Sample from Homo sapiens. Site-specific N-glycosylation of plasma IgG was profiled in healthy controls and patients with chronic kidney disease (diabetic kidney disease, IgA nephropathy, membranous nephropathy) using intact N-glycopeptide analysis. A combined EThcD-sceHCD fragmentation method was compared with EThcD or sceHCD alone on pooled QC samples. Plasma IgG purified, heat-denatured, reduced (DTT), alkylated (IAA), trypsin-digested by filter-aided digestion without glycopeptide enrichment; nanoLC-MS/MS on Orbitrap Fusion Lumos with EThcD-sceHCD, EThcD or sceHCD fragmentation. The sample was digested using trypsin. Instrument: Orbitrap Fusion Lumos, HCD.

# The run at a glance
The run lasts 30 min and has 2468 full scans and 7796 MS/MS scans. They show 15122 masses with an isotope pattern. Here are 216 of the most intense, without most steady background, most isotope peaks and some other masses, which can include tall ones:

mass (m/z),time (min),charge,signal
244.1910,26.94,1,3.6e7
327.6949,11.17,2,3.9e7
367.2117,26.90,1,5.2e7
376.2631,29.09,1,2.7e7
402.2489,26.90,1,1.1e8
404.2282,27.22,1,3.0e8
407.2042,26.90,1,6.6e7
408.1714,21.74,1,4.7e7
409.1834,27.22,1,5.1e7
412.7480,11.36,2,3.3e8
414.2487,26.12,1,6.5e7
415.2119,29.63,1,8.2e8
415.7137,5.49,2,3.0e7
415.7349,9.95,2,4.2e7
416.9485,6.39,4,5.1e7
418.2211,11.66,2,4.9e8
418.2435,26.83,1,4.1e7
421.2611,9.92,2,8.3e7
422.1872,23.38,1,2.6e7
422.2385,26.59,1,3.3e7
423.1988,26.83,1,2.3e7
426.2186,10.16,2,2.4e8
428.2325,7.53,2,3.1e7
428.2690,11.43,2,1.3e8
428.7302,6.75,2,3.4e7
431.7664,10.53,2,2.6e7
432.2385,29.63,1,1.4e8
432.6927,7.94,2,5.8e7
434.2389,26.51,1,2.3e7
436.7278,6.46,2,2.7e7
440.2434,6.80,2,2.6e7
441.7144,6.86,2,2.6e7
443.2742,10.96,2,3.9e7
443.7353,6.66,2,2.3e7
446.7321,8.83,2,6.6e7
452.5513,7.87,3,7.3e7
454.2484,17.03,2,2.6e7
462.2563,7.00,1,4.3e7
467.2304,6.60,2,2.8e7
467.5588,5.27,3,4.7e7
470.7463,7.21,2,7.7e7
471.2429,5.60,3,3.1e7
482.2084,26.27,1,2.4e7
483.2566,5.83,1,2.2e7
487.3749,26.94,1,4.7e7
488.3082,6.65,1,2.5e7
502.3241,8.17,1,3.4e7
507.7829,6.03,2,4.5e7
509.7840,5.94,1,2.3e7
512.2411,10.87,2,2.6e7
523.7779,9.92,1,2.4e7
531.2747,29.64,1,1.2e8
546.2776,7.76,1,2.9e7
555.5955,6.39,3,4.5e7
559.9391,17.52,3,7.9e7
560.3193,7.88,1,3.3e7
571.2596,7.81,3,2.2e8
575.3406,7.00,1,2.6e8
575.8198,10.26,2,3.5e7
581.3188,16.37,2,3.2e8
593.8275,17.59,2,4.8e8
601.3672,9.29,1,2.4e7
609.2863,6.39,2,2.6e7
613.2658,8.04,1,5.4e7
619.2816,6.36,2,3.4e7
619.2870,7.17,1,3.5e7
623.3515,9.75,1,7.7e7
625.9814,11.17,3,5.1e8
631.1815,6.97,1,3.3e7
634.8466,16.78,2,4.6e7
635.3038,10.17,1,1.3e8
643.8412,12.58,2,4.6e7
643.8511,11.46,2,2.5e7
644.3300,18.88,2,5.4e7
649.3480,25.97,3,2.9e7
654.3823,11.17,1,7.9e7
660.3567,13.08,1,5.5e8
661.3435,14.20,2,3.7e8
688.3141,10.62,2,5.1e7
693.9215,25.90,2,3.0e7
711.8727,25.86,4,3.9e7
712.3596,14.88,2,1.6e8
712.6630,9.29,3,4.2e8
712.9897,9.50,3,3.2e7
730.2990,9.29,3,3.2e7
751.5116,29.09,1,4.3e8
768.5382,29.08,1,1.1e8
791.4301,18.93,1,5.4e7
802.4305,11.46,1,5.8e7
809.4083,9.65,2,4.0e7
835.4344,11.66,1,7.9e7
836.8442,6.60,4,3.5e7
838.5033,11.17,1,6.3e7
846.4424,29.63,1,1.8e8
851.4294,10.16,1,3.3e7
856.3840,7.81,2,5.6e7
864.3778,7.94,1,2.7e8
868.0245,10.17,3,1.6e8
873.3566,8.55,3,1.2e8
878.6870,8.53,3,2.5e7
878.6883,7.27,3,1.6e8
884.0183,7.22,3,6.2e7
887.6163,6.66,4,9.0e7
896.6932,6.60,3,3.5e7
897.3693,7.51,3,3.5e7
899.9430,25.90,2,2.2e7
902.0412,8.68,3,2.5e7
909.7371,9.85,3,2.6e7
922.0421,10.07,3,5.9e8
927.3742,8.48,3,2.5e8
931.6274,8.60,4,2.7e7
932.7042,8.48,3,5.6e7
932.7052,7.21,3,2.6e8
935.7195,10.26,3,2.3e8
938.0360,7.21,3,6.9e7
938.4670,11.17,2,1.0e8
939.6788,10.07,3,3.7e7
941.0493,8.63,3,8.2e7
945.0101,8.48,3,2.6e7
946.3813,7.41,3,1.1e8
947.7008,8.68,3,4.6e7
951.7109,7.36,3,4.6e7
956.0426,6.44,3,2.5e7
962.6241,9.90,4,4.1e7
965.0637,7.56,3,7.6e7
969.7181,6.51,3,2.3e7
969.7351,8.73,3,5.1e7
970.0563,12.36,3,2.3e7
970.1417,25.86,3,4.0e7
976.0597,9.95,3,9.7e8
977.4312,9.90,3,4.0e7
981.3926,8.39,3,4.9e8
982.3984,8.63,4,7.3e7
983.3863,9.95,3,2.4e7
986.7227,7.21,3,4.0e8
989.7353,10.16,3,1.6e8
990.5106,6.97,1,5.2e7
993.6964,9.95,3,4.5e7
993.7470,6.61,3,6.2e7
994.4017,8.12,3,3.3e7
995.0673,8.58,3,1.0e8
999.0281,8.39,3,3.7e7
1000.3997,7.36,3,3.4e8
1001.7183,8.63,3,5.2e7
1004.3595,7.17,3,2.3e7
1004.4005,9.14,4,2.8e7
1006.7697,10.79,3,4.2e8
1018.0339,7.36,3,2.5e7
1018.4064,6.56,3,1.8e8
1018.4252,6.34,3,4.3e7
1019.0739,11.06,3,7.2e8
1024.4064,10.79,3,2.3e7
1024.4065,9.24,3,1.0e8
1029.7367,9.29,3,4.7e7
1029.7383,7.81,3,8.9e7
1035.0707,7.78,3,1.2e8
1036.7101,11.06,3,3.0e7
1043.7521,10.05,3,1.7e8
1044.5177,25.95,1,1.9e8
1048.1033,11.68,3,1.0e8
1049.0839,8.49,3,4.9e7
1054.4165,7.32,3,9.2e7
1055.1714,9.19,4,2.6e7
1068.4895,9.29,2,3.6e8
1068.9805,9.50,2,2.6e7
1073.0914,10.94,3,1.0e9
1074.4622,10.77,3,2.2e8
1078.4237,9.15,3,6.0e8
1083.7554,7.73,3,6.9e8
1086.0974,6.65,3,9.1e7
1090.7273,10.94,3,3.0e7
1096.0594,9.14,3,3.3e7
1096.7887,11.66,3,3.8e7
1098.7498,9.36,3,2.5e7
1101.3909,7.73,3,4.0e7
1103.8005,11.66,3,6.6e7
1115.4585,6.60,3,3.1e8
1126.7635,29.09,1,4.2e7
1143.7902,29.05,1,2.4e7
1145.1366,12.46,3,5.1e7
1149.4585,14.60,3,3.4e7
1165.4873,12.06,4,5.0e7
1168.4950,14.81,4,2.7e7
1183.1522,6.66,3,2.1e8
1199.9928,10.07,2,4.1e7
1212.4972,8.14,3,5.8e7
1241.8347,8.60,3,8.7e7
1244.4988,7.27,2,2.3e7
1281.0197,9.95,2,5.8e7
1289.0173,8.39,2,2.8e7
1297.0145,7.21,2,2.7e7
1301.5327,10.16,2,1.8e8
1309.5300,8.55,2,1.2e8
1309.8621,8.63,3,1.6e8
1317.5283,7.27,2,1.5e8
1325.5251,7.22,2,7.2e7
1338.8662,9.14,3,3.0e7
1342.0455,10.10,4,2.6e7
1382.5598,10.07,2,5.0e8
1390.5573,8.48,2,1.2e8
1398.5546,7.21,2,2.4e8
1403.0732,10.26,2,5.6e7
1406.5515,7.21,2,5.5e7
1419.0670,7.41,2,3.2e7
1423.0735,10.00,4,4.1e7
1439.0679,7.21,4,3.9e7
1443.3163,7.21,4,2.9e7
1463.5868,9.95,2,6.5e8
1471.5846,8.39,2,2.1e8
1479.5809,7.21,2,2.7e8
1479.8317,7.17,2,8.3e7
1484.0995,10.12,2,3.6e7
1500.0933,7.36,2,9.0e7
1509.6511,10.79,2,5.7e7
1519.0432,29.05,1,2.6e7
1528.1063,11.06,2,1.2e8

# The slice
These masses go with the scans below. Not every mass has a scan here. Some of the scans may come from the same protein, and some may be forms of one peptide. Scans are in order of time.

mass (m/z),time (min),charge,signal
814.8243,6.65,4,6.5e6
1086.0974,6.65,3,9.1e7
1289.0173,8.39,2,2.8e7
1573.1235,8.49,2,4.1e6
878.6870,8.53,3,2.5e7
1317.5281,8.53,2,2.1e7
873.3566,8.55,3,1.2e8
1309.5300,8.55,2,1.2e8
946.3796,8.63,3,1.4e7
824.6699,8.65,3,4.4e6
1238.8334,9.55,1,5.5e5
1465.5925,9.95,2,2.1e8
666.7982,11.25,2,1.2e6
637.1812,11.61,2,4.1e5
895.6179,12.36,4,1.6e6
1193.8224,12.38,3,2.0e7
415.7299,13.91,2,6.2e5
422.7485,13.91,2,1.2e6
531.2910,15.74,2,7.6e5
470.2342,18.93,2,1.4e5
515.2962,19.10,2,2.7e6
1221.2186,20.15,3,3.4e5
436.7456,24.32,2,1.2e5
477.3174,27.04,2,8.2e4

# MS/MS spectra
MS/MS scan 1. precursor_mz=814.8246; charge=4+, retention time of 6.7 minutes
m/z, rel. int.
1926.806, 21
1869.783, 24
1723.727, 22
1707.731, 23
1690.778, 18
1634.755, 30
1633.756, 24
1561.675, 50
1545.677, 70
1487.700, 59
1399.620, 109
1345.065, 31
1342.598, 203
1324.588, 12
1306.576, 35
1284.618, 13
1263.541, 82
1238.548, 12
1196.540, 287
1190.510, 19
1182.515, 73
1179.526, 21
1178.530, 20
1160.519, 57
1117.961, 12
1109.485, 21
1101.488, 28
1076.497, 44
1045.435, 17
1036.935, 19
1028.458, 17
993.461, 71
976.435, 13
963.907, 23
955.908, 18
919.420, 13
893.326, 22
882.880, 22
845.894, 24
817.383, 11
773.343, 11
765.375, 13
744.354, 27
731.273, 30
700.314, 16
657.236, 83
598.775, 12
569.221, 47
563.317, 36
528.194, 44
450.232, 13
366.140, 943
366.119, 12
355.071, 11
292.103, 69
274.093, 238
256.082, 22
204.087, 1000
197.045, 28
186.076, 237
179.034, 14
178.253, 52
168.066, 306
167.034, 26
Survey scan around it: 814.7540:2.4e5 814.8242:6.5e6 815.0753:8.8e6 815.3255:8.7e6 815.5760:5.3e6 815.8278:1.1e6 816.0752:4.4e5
Assignment: N[+2262.8143]NSDISSTR - very likely
Explained peaks: 168.066 = HexNAc-2H2O | 186.076 = HexNAc-H2O | 204.087 = HexNAc | 274.093 = NeuAc-H2O | 292.103 = NeuAc | 366.140 = HexHexNAc | 450.232 = y_4 | 528.194 = Hex2HexNAc | 563.317 = y_5 | 598.775 = Y1^2 | 657.236 = HexHexNAcNeuAc | 700.314 = Y2^2 | 765.375 = y_7 | 773.343 = Y2+Fuc^2 | 993.461 = Y0 | 1196.540 = Y1 | 1342.598 = Y1+Fuc | 1399.620 = Y2 | 1545.677 = Y2+Fuc | 1561.675 = Y3 | 1723.727 = Y4

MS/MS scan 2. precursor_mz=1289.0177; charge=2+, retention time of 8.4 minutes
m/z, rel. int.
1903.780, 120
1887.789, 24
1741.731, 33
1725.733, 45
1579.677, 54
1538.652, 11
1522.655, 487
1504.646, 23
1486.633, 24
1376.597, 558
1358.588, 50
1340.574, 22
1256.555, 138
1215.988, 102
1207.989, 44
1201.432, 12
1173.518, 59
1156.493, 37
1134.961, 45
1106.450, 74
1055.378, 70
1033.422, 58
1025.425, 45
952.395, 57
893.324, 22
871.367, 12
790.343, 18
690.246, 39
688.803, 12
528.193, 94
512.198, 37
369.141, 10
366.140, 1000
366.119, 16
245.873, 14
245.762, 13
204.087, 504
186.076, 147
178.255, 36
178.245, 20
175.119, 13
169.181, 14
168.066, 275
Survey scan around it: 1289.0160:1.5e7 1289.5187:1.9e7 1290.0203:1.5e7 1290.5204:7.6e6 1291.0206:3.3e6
Assignment: unknown

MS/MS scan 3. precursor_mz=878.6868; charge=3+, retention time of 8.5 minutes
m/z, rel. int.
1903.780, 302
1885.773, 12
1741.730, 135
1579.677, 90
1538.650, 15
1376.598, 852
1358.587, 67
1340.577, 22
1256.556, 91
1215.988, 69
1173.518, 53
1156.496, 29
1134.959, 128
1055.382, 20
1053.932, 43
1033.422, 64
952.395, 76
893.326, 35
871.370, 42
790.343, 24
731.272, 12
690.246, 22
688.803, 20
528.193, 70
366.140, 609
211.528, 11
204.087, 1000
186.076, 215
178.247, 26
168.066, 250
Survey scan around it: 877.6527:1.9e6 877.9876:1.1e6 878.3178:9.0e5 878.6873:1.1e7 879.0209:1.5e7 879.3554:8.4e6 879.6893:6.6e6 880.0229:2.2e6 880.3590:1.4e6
Assignment: no reliable match

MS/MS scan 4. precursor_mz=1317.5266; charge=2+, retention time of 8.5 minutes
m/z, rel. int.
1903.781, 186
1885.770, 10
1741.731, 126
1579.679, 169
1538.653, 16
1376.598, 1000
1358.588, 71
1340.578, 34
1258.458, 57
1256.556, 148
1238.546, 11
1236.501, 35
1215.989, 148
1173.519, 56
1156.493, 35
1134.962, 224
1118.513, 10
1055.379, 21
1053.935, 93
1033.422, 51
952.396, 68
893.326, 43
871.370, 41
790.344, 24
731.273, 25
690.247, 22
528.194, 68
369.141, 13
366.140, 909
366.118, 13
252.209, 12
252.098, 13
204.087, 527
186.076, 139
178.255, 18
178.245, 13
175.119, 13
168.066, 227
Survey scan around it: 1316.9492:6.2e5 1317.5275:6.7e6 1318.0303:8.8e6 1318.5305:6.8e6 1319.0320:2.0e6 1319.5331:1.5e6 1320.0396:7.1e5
Assignment: no peptide assigned

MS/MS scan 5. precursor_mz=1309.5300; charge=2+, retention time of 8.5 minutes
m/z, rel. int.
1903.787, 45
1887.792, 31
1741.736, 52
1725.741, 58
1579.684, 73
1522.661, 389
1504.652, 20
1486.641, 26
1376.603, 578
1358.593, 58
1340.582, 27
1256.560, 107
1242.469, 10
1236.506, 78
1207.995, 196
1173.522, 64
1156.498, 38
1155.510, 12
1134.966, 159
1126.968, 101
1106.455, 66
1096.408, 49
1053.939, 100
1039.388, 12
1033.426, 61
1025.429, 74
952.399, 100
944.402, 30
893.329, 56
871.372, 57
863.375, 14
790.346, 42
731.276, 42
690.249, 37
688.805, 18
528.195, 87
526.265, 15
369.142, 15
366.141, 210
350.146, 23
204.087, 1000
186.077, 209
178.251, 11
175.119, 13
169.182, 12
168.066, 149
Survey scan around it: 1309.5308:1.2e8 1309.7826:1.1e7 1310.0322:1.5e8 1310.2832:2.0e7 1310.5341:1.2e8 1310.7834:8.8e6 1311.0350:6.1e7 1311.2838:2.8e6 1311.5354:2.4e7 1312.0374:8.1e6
Assignment: EEQFN[+1444.5339]STYR - very likely
Explained peaks: 168.066 = HexNAc-2H2O | 175.119 = y_1 | 186.077 = HexNAc-H2O | 204.087 = HexNAc | 366.141 = HexHexNAc | 369.142 = b_3-H2O | 526.265 = y_4 | 528.195 = Hex2HexNAc | 688.805 = Y1^2 | 790.346 = Y2^2 | 863.375 = Y2+Fuc^2 | 871.372 = Y3^2 | 952.399 = Y4^2 | 1033.426 = Y5^2 | 1173.522 = Y0 | 1376.603 = Y1 | 1522.661 = Y1+Fuc | 1579.684 = Y2 | 1725.741 = Y2+Fuc | 1741.736 = Y3 | 1903.787 = Y4

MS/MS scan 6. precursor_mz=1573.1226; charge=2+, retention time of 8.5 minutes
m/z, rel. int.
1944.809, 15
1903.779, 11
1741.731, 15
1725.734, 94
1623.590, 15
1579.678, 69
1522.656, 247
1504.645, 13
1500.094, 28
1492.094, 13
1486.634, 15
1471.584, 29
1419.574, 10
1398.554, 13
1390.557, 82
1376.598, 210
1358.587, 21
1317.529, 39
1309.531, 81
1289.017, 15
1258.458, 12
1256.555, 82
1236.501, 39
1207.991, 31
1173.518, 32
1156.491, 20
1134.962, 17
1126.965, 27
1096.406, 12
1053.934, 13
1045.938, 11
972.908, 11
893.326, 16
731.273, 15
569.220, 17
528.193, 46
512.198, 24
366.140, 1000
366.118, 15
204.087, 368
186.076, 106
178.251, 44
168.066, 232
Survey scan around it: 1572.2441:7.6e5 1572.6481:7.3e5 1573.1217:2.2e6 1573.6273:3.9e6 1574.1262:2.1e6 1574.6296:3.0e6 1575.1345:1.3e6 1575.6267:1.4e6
Assignment: unidentified

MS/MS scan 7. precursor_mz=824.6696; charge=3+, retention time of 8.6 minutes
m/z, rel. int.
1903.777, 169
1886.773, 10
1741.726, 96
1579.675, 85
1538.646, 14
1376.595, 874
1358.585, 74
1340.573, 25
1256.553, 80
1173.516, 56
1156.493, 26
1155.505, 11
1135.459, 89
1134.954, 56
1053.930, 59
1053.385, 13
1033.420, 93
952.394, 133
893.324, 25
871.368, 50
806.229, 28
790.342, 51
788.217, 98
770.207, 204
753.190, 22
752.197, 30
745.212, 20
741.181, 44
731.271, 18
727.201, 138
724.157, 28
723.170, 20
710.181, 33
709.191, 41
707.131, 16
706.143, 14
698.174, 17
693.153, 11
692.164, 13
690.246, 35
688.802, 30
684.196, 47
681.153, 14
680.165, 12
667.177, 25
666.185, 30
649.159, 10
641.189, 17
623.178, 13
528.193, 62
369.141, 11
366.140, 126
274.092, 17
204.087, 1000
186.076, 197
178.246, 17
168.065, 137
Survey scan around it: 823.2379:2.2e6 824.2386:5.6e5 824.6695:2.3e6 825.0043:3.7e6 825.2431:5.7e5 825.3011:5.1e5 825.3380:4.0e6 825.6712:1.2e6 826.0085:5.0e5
Assignment: no reliable match

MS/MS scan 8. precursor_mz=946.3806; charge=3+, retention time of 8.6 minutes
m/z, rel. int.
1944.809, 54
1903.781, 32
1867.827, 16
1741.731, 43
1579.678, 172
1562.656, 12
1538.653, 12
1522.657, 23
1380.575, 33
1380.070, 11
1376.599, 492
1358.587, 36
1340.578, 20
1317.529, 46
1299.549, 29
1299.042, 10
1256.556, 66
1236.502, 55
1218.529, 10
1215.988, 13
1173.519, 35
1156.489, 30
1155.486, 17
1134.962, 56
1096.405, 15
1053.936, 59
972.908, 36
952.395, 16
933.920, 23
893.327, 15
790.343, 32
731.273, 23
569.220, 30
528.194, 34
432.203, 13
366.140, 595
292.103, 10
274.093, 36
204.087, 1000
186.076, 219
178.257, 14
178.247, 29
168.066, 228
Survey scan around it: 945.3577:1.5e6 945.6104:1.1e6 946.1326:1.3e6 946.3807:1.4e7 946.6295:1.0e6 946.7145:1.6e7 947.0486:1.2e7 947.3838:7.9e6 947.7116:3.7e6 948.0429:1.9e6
Assignment: unidentified

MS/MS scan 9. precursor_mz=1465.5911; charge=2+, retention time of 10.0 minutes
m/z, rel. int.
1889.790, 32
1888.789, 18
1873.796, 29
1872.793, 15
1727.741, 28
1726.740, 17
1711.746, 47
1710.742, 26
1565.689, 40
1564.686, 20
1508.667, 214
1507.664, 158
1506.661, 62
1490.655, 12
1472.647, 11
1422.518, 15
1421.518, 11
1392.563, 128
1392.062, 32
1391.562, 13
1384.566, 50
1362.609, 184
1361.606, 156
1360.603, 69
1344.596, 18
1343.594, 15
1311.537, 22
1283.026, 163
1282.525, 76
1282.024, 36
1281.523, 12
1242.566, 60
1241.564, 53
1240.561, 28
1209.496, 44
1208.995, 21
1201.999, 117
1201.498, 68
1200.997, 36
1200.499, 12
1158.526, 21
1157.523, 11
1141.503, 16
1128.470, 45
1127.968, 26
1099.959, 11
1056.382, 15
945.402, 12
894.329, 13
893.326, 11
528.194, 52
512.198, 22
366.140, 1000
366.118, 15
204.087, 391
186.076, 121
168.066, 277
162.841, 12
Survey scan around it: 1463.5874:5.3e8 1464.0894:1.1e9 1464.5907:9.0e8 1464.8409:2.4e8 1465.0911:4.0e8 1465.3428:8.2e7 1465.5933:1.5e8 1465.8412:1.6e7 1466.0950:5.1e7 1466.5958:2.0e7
Assignment: none found

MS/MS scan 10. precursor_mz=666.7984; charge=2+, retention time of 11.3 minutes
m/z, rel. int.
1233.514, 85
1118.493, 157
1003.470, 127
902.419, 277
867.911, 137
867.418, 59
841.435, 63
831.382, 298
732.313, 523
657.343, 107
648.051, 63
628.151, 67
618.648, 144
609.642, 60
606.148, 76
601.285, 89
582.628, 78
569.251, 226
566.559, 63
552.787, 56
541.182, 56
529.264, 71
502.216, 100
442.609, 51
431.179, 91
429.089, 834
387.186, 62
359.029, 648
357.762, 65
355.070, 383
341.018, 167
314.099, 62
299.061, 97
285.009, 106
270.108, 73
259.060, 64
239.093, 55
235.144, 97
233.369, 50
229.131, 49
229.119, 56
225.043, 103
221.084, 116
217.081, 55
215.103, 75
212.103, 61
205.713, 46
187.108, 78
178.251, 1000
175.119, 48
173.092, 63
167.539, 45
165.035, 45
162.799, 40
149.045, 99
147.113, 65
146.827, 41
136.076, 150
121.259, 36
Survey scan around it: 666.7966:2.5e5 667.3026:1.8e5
Assignment: AE[+14.0157]DTAVYYC[+57.0215]AR - very likely
Explained peaks: 136.076 = immonium Y | 175.119 = y_1 | 187.108 = a_2 | 215.103 = b_2 | 229.131 = y_2-NH3 | 387.186 = int. DTAV | 431.179 = b_4 | 502.216 = b_5 | 569.251 = y_4 | 601.285 = b_6 | 732.313 = y_5 | 831.382 = y_6 | 902.419 = y_7 | 1003.470 = y_8 | 1118.493 = y_9

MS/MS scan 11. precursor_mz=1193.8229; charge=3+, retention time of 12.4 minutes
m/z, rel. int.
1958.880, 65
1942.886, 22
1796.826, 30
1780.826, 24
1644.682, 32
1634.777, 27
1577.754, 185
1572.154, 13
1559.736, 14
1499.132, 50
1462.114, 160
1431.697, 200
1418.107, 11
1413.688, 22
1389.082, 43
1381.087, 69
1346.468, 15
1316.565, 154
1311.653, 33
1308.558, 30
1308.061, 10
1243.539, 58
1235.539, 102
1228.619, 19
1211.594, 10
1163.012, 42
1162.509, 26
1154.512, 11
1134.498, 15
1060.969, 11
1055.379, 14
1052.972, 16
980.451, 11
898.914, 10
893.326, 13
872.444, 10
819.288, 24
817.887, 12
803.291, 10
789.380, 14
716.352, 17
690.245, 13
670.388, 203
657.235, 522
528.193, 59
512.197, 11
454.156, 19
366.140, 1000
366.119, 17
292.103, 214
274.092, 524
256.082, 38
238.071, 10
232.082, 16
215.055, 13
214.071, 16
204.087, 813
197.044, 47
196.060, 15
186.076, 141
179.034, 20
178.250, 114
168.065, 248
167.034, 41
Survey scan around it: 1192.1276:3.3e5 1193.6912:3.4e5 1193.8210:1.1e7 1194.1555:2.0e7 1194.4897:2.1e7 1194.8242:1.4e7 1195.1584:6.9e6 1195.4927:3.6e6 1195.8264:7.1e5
Assignment: EN[+2350.8304]ISDPTSPLR - very likely
Explained peaks: 168.065 = HexNAc-2H2O | 186.076 = HexNAc-H2O | 204.087 = HexNAc | 274.092 = NeuAc-H2O | 292.103 = NeuAc | 366.140 = HexHexNAc | 512.197 = HexHexNAcFuc | 528.193 = Hex2HexNAc | 657.235 = HexHexNAcNeuAc | 670.388 = y_6 | 716.352 = Y1^2 | 789.380 = Y1+Fuc^2 | 817.887 = Y2^2 | 872.444 = y_8 | 898.914 = Y3^2 | 1060.969 = Y5^2 | 1228.619 = Y0 | 1431.697 = Y1 | 1577.754 = Y1+Fuc | 1634.777 = Y2 | 1780.826 = Y2+Fuc | 1796.826 = Y3 | 1958.880 = Y4

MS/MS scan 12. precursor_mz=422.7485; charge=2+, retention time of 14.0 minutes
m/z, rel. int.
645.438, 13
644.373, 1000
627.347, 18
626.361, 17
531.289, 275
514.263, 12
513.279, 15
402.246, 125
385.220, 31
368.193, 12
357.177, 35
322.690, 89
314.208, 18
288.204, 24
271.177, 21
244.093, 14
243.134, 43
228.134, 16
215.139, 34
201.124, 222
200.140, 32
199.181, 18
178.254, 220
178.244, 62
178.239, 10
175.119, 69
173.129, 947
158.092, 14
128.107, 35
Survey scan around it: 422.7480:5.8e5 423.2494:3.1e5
Assignment: TVLENLR - likely
Explained peaks: 158.092 = y_1-NH3 | 173.129 = a_2 | 175.119 = y_1 | 200.140 = int. NL-CO | 201.124 = b_2 | 215.139 = int. LE-CO | 228.134 = int. NL | 243.134 = int. LE | 244.093 = int. EN | 271.177 = y_2-NH3 | 288.204 = y_2 | 314.208 = b_3 | 322.690 = y_5^2 | 357.177 = int. LEN | 385.220 = y_3-NH3 | 402.246 = y_3 | 513.279 = y_4-H2O | 514.263 = y_4-NH3 | 531.289 = y_4 | 626.361 = y_5-H2O | 627.347 = y_5-NH3 | 644.373 = y_5

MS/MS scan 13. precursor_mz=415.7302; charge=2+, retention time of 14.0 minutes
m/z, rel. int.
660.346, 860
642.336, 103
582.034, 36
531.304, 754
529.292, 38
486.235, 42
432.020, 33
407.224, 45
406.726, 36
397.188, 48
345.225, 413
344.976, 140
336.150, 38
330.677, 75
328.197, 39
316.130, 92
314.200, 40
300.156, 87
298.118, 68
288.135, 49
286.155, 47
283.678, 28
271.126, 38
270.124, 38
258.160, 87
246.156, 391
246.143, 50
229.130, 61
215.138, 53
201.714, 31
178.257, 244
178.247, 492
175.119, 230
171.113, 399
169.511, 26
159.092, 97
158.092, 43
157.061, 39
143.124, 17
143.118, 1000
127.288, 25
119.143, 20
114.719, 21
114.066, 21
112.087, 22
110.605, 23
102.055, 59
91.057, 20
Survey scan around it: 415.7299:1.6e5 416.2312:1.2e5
Assignment: GLEWIGR - long shot
Explained peaks: 102.055 = immonium E | 112.087 = immonium R-NH3 | 143.118 = a_2 | 158.092 = y_1-NH3 | 159.092 = immonium W | 171.113 = b_2 | 175.119 = y_1 | 288.135 = int. EW-CO | 298.118 = int. EW-H2O | 300.156 = b_3 | 316.130 = int. EW | 328.197 = y_3-NH3 | 330.677 = y_5^2 | 345.225 = y_3 | 406.726 = p-H2O^2 | 486.235 = b_4 | 531.304 = y_4 | 642.336 = y_5-H2O | 660.346 = y_5

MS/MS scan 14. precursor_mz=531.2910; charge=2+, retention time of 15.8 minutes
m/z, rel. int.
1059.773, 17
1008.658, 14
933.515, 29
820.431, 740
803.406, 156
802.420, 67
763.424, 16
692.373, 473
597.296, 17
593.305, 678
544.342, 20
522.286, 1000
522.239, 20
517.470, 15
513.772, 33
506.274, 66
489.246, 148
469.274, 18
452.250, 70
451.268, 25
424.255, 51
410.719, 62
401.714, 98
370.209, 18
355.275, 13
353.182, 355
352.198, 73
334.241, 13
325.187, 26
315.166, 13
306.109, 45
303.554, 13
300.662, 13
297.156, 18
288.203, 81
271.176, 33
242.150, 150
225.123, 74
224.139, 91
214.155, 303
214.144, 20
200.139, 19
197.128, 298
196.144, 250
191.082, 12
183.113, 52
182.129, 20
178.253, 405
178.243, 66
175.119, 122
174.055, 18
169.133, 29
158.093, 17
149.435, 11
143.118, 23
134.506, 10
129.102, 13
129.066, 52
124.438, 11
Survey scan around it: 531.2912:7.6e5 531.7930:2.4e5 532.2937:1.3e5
Assignment: QIQVSW[+31.9898]LR - very likely
Explained peaks: 158.093 = y_1-NH3 | 175.119 = y_1 | 214.155 = a_2 | 224.139 = b_2-H2O | 225.123 = b_2-NH3 | 242.150 = b_2 | 271.176 = y_2-NH3 | 288.203 = y_2 | 297.156 = y_4^2 | 306.109 = int. SW[+31.9898] | 315.166 = int. QVS | 352.198 = b_3-H2O | 353.182 = b_3-NH3 | 370.209 = b_3 | 401.714 = y_6-H2O^2 | 410.719 = y_6^2 | 451.268 = b_4-H2O | 452.250 = b_4-NH3 | 469.274 = b_4 | 489.246 = y_3-NH3 | 506.274 = y_3 | 522.286 = p-H2O^2 | 593.305 = y_4 | 692.373 = y_5 | 802.420 = y_6-H2O | 803.406 = y_6-NH3 | 820.431 = y_6 | 933.515 = y_7

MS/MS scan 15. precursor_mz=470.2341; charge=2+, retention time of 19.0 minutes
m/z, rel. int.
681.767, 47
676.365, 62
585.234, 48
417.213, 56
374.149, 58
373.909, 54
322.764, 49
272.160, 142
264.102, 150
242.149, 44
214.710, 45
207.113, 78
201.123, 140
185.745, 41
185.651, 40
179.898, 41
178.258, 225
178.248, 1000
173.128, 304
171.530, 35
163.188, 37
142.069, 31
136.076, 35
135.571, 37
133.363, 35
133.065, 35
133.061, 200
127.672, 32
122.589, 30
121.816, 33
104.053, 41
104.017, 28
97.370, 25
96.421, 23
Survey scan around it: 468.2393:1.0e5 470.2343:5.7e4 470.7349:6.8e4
Assignment: SIAYLQMN - very likely
Explained peaks: 104.053 = immonium M | 133.061 = y_1 | 136.076 = immonium Y | 173.128 = a_2 | 201.123 = b_2 | 264.102 = y_2 | 272.160 = b_3 | 374.149 = y_3-H2O | 417.213 = b_4-H2O | 676.365 = b_6

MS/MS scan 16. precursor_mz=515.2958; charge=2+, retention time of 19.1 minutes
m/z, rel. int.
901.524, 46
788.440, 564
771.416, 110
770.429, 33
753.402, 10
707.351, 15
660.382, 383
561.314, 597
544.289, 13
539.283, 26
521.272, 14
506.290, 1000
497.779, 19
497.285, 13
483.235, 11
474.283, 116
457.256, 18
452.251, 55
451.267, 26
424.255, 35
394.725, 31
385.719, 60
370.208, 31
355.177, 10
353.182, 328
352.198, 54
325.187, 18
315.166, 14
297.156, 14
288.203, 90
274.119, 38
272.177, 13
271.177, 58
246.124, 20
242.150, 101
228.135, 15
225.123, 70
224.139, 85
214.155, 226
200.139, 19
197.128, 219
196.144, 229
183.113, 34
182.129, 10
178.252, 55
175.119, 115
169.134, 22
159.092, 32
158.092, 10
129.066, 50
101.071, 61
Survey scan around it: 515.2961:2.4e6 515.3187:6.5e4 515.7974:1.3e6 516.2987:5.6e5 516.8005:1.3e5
Compared with scan 14, the neutral mass is about 31.99 Da lighter. The peaks in common include that scan's b_2, b_3, y_1 and y_2. Shifted by that mass, divided by the ion's charge: scan 14's y_3 to 474.283, y_4 to 561.314, y_5 to 660.382, y_6 to 788.440, y_6^2 to 394.725.
Assignment: QIQVSWLR - near certain
Explained peaks: 101.071 = a_1 | 158.092 = y_1-NH3 | 159.092 = immonium W | 175.119 = y_1 | 200.139 = int. QV-CO | 214.155 = a_2 | 224.139 = b_2-H2O | 225.123 = b_2-NH3 | 228.135 = int. QV | 242.150 = b_2 | 246.124 = int. SW-CO | 271.177 = y_2-NH3 | 274.119 = int. SW | 288.203 = y_2 | 297.156 = int. QVS-H2O | 315.166 = int. QVS | 352.198 = b_3-H2O | 353.182 = b_3-NH3 | 370.208 = b_3 | 385.719 = y_6-H2O^2 | 394.725 = y_6^2 | 451.267 = y_7^2 | 452.251 = b_4-NH3 | 457.256 = y_3-NH3 | 474.283 = y_3 | 506.290 = p-H2O^2 | 539.283 = b_5-NH3 | 544.289 = y_4-NH3 | 561.314 = y_4 | 660.382 = y_5 | 770.429 = y_6-H2O | 771.416 = y_6-NH3 | 788.440 = y_6 | 901.524 = y_7

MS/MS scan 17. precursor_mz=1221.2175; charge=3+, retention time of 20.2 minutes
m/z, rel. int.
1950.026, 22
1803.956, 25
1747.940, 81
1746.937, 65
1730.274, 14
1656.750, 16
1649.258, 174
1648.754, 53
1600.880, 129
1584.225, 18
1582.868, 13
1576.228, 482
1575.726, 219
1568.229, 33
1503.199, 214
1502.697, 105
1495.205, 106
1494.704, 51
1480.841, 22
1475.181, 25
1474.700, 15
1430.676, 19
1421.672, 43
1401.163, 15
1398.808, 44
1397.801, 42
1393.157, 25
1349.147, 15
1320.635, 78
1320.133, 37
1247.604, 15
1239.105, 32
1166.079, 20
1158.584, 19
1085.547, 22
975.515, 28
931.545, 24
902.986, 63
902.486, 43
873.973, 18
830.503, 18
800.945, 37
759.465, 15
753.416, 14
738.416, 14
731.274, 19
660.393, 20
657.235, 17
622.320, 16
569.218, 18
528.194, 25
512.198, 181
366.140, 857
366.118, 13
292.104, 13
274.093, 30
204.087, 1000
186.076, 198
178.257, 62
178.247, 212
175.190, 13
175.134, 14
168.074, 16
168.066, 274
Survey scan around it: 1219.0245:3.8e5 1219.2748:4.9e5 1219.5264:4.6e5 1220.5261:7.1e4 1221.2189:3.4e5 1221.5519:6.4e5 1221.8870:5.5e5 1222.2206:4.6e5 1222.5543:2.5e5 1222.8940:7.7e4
Assignment: VPGN[+2262.8143]VTAVLGETLK at M+1 - very likely
Explained peaks: 168.066 = HexNAc-2H2O | 186.076 = HexNAc-H2O | 204.087 = HexNAc | 274.093 = NeuAc-H2O | 292.104 = NeuAc | 366.140 = HexHexNAc | 512.198 = HexHexNAcFuc | 528.194 = Hex2HexNAc | 622.320 = b_7-NH3 | 657.235 = HexHexNAcNeuAc | 660.393 = y_6 | 738.416 = b_8 | 759.465 = y_7 | 800.945 = Y1^2 | 830.503 = y_8 | 873.973 = Y1+Fuc^2 | 902.486 = Y2^2 | 902.986 = Y2^2 iso1 | 931.545 = y_9 | 975.515 = Y2+Fuc^2 | 1397.801 = Y0 | 1398.808 = Y0 iso1 | 1600.880 = Y1 | 1746.937 = Y1+Fuc | 1747.940 = Y1+Fuc iso1 | 1803.956 = Y2 | 1950.026 = Y2+Fuc

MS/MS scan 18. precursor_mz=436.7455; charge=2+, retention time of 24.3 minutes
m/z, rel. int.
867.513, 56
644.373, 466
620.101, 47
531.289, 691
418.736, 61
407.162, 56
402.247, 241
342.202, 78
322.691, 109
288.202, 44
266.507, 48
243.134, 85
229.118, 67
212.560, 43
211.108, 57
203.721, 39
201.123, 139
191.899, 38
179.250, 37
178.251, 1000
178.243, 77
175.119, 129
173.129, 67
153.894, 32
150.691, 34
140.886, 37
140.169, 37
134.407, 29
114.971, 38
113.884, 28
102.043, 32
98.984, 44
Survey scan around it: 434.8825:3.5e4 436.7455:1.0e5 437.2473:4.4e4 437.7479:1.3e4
Assignment: LDLEGIGR - toss-up; alternatively LDLAGRDL - long shot
Explained peaks, assuming the first: 175.119 = y_1 | 201.123 = a_2 | 211.108 = b_2-H2O | 229.118 = b_2 | 243.134 = int. LE | 322.691 = y_6^2 | 342.202 = b_3 | 402.247 = y_4 | 531.289 = y_5 | 644.373 = y_6

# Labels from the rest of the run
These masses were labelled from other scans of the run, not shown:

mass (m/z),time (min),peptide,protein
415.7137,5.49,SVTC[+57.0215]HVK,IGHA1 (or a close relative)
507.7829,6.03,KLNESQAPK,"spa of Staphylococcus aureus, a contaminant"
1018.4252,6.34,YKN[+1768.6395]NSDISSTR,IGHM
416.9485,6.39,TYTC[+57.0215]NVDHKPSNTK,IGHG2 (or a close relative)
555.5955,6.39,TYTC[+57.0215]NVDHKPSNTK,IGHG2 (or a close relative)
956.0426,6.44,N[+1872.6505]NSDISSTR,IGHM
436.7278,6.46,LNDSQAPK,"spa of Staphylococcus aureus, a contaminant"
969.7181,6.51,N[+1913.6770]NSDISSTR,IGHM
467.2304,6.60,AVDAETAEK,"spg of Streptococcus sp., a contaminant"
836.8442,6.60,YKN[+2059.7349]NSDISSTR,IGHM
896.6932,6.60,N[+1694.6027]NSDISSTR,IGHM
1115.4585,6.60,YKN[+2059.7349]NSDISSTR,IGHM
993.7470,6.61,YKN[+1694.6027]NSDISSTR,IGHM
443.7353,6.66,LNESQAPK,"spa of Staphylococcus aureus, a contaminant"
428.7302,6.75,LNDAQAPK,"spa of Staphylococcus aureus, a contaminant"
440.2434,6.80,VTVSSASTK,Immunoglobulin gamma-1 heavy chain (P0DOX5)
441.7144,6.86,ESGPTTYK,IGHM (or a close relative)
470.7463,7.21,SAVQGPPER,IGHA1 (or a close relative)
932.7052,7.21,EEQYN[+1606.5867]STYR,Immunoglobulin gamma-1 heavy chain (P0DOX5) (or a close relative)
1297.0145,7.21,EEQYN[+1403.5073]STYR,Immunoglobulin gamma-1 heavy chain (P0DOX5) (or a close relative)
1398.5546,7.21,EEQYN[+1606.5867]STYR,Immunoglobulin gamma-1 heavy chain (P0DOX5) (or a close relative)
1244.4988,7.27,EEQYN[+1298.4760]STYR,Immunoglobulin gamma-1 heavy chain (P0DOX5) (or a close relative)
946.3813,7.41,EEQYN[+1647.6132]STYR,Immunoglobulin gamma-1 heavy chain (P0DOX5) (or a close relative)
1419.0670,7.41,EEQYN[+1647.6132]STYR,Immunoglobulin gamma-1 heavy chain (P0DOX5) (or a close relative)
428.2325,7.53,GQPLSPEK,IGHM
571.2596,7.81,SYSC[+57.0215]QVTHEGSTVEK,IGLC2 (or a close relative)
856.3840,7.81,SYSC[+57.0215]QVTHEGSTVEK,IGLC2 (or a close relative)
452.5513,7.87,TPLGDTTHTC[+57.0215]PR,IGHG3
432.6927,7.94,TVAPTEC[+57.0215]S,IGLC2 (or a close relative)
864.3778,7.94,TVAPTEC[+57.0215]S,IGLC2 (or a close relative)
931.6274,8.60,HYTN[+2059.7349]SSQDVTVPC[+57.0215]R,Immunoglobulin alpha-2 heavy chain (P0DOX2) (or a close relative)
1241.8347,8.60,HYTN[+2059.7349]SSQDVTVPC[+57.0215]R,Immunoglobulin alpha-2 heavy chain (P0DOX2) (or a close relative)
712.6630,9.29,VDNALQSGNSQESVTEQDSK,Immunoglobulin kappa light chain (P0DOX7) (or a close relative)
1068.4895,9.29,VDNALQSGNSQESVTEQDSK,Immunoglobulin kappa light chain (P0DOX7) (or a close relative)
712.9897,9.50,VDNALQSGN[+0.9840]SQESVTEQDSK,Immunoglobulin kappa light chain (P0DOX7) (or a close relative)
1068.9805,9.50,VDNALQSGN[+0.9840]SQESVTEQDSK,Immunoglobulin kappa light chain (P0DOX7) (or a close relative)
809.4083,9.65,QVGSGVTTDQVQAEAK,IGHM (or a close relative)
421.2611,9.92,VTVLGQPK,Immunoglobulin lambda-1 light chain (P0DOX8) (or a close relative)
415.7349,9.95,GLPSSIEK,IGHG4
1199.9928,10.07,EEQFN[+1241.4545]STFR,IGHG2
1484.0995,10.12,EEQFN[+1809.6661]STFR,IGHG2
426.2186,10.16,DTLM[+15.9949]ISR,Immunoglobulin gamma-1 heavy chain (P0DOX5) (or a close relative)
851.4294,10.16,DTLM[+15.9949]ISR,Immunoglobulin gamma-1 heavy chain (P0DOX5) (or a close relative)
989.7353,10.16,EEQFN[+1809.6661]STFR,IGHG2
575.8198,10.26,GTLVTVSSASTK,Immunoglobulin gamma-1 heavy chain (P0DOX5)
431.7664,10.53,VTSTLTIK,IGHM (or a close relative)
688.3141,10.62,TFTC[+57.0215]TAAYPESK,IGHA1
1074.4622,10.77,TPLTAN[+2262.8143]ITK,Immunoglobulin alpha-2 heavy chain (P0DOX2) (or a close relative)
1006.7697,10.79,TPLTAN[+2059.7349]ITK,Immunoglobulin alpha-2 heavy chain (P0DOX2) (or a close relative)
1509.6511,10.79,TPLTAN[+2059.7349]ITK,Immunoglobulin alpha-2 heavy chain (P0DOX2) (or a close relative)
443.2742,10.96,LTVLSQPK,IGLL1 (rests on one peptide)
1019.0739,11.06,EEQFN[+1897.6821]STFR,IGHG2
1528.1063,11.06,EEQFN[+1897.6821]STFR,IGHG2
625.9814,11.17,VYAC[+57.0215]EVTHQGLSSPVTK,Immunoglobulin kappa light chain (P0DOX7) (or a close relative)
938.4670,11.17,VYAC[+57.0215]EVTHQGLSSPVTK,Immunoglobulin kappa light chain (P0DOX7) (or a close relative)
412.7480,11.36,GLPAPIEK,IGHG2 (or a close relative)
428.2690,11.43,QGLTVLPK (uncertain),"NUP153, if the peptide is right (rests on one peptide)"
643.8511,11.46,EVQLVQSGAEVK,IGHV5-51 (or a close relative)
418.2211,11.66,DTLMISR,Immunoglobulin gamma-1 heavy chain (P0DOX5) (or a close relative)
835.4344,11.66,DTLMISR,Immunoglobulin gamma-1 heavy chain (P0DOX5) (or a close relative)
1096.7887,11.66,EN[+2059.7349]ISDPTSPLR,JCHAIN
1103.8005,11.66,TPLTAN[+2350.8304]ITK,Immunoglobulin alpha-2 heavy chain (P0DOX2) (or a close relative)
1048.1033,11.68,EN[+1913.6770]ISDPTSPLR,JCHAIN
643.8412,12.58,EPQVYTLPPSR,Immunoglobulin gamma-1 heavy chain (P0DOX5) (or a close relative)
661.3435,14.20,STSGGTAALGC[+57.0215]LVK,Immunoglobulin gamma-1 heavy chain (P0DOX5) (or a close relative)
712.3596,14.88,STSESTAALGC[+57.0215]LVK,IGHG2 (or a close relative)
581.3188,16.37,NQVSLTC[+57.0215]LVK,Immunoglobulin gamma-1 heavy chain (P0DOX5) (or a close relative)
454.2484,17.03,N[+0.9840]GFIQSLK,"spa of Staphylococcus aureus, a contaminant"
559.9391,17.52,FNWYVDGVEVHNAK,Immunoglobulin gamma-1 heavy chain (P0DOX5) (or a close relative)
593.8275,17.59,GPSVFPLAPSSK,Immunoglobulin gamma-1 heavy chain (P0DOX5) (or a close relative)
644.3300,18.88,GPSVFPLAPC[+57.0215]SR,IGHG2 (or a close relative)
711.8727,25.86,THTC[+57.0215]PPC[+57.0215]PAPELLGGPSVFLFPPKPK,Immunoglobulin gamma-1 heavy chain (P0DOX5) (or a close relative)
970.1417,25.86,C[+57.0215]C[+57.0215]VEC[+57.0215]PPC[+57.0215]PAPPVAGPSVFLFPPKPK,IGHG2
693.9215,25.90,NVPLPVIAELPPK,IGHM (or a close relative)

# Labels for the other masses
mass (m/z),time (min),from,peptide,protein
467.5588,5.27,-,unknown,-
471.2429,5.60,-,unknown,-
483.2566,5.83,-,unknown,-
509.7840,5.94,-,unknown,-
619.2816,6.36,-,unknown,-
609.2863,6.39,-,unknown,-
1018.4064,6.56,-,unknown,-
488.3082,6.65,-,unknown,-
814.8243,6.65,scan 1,N[+2262.8143]NSDISSTR,IGHM
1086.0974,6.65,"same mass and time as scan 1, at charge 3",N[+2262.8143]NSDISSTR,IGHM
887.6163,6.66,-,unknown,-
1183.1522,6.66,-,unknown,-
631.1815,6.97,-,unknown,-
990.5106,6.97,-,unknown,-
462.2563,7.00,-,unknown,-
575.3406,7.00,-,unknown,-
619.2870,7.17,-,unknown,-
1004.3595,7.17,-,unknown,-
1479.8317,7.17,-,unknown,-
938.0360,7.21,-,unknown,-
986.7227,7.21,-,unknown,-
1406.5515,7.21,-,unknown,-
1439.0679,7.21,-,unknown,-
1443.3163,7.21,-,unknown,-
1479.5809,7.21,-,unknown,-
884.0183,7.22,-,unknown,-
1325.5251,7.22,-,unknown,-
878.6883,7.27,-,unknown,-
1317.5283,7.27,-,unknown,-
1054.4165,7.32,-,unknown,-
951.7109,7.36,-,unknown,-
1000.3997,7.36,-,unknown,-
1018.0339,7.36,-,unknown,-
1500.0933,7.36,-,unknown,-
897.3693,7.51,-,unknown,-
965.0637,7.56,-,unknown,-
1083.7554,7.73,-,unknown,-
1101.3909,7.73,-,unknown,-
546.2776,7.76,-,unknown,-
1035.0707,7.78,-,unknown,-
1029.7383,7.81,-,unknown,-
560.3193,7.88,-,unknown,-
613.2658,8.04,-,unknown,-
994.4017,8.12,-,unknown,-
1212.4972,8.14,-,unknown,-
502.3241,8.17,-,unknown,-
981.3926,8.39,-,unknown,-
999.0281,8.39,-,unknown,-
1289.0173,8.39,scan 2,unknown,-
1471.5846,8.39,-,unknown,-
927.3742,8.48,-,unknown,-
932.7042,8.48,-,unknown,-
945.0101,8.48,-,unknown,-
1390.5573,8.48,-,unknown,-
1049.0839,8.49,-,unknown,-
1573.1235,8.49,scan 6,unknown,-
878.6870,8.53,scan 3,unknown,-
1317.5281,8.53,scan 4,unknown,-
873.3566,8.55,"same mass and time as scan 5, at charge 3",EEQFN[+1444.5339]STYR,IGHG4
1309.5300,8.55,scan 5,EEQFN[+1444.5339]STYR,IGHG4
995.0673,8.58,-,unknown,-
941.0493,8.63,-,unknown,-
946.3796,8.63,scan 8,unknown,-
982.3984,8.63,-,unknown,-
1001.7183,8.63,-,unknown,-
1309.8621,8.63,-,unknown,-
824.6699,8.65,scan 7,unknown,-
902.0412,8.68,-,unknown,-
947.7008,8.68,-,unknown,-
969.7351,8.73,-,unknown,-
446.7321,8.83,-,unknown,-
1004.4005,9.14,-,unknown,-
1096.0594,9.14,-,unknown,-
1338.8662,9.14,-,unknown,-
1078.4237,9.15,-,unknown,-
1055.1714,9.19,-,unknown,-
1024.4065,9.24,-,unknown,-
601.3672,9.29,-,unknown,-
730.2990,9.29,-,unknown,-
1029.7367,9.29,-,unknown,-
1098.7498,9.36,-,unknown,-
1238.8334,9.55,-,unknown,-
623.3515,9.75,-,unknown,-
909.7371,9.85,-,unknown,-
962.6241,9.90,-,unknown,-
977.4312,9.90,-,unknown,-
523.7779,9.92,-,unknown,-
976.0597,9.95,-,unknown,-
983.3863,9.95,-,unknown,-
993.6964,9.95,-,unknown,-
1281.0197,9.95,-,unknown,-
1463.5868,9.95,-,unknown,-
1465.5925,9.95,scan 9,unknown,-
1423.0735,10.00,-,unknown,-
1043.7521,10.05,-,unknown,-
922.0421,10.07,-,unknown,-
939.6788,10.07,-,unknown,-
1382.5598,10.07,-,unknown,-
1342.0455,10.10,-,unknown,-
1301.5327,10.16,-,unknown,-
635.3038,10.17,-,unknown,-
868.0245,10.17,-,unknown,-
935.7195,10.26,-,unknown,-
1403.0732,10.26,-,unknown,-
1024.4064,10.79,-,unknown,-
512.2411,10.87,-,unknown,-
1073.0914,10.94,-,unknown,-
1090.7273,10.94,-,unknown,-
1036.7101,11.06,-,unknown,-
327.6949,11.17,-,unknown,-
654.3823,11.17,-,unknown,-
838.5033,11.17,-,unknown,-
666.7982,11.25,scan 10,AE[+14.0157]DTAVYYC[+57.0215]AR,Immunoglobulin alpha-2 heavy chain (P0DOX2) (or a close relative)
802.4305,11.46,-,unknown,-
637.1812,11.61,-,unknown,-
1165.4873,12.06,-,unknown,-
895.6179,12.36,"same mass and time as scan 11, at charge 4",EN[+2350.8304]ISDPTSPLR,JCHAIN
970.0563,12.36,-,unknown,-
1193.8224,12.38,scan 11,EN[+2350.8304]ISDPTSPLR,JCHAIN
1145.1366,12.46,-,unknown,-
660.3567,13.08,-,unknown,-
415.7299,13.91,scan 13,GLEWIGR (only a guess),-
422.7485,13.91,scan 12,TVLENLR (uncertain),-
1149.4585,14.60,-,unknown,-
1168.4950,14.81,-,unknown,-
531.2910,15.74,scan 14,QIQVSW[+31.9898]LR,IGHM
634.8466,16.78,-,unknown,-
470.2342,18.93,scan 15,SIAYLQMN,IGHV3-49
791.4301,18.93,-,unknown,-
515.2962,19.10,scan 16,QIQVSWLR,IGHM
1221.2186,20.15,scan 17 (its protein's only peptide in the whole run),VPGN[+2262.8143]VTAVLGETLK at M+1,PIGR (rests on one peptide)
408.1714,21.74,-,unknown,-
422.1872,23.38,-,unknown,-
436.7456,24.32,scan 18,LDLEGIGR (only a guess),-
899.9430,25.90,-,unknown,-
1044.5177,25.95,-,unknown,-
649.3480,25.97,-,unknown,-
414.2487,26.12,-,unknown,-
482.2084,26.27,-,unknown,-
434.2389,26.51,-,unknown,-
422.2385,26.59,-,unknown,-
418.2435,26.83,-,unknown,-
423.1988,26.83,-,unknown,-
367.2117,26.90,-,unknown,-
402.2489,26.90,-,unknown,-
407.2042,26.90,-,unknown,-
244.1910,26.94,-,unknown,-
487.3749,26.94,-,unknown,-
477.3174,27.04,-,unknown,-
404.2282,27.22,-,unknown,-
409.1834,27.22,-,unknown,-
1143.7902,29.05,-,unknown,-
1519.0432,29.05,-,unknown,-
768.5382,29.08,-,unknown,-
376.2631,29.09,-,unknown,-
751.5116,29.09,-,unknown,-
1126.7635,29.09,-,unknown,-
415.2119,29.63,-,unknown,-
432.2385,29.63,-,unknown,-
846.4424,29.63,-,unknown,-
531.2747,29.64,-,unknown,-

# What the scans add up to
- Scans 1, 14 and 16: 2 peptides of Immunoglobulin heavy constant mu (IGHM, P01871). These scans cover residues 46-54 and 143-150 of its 474 residues.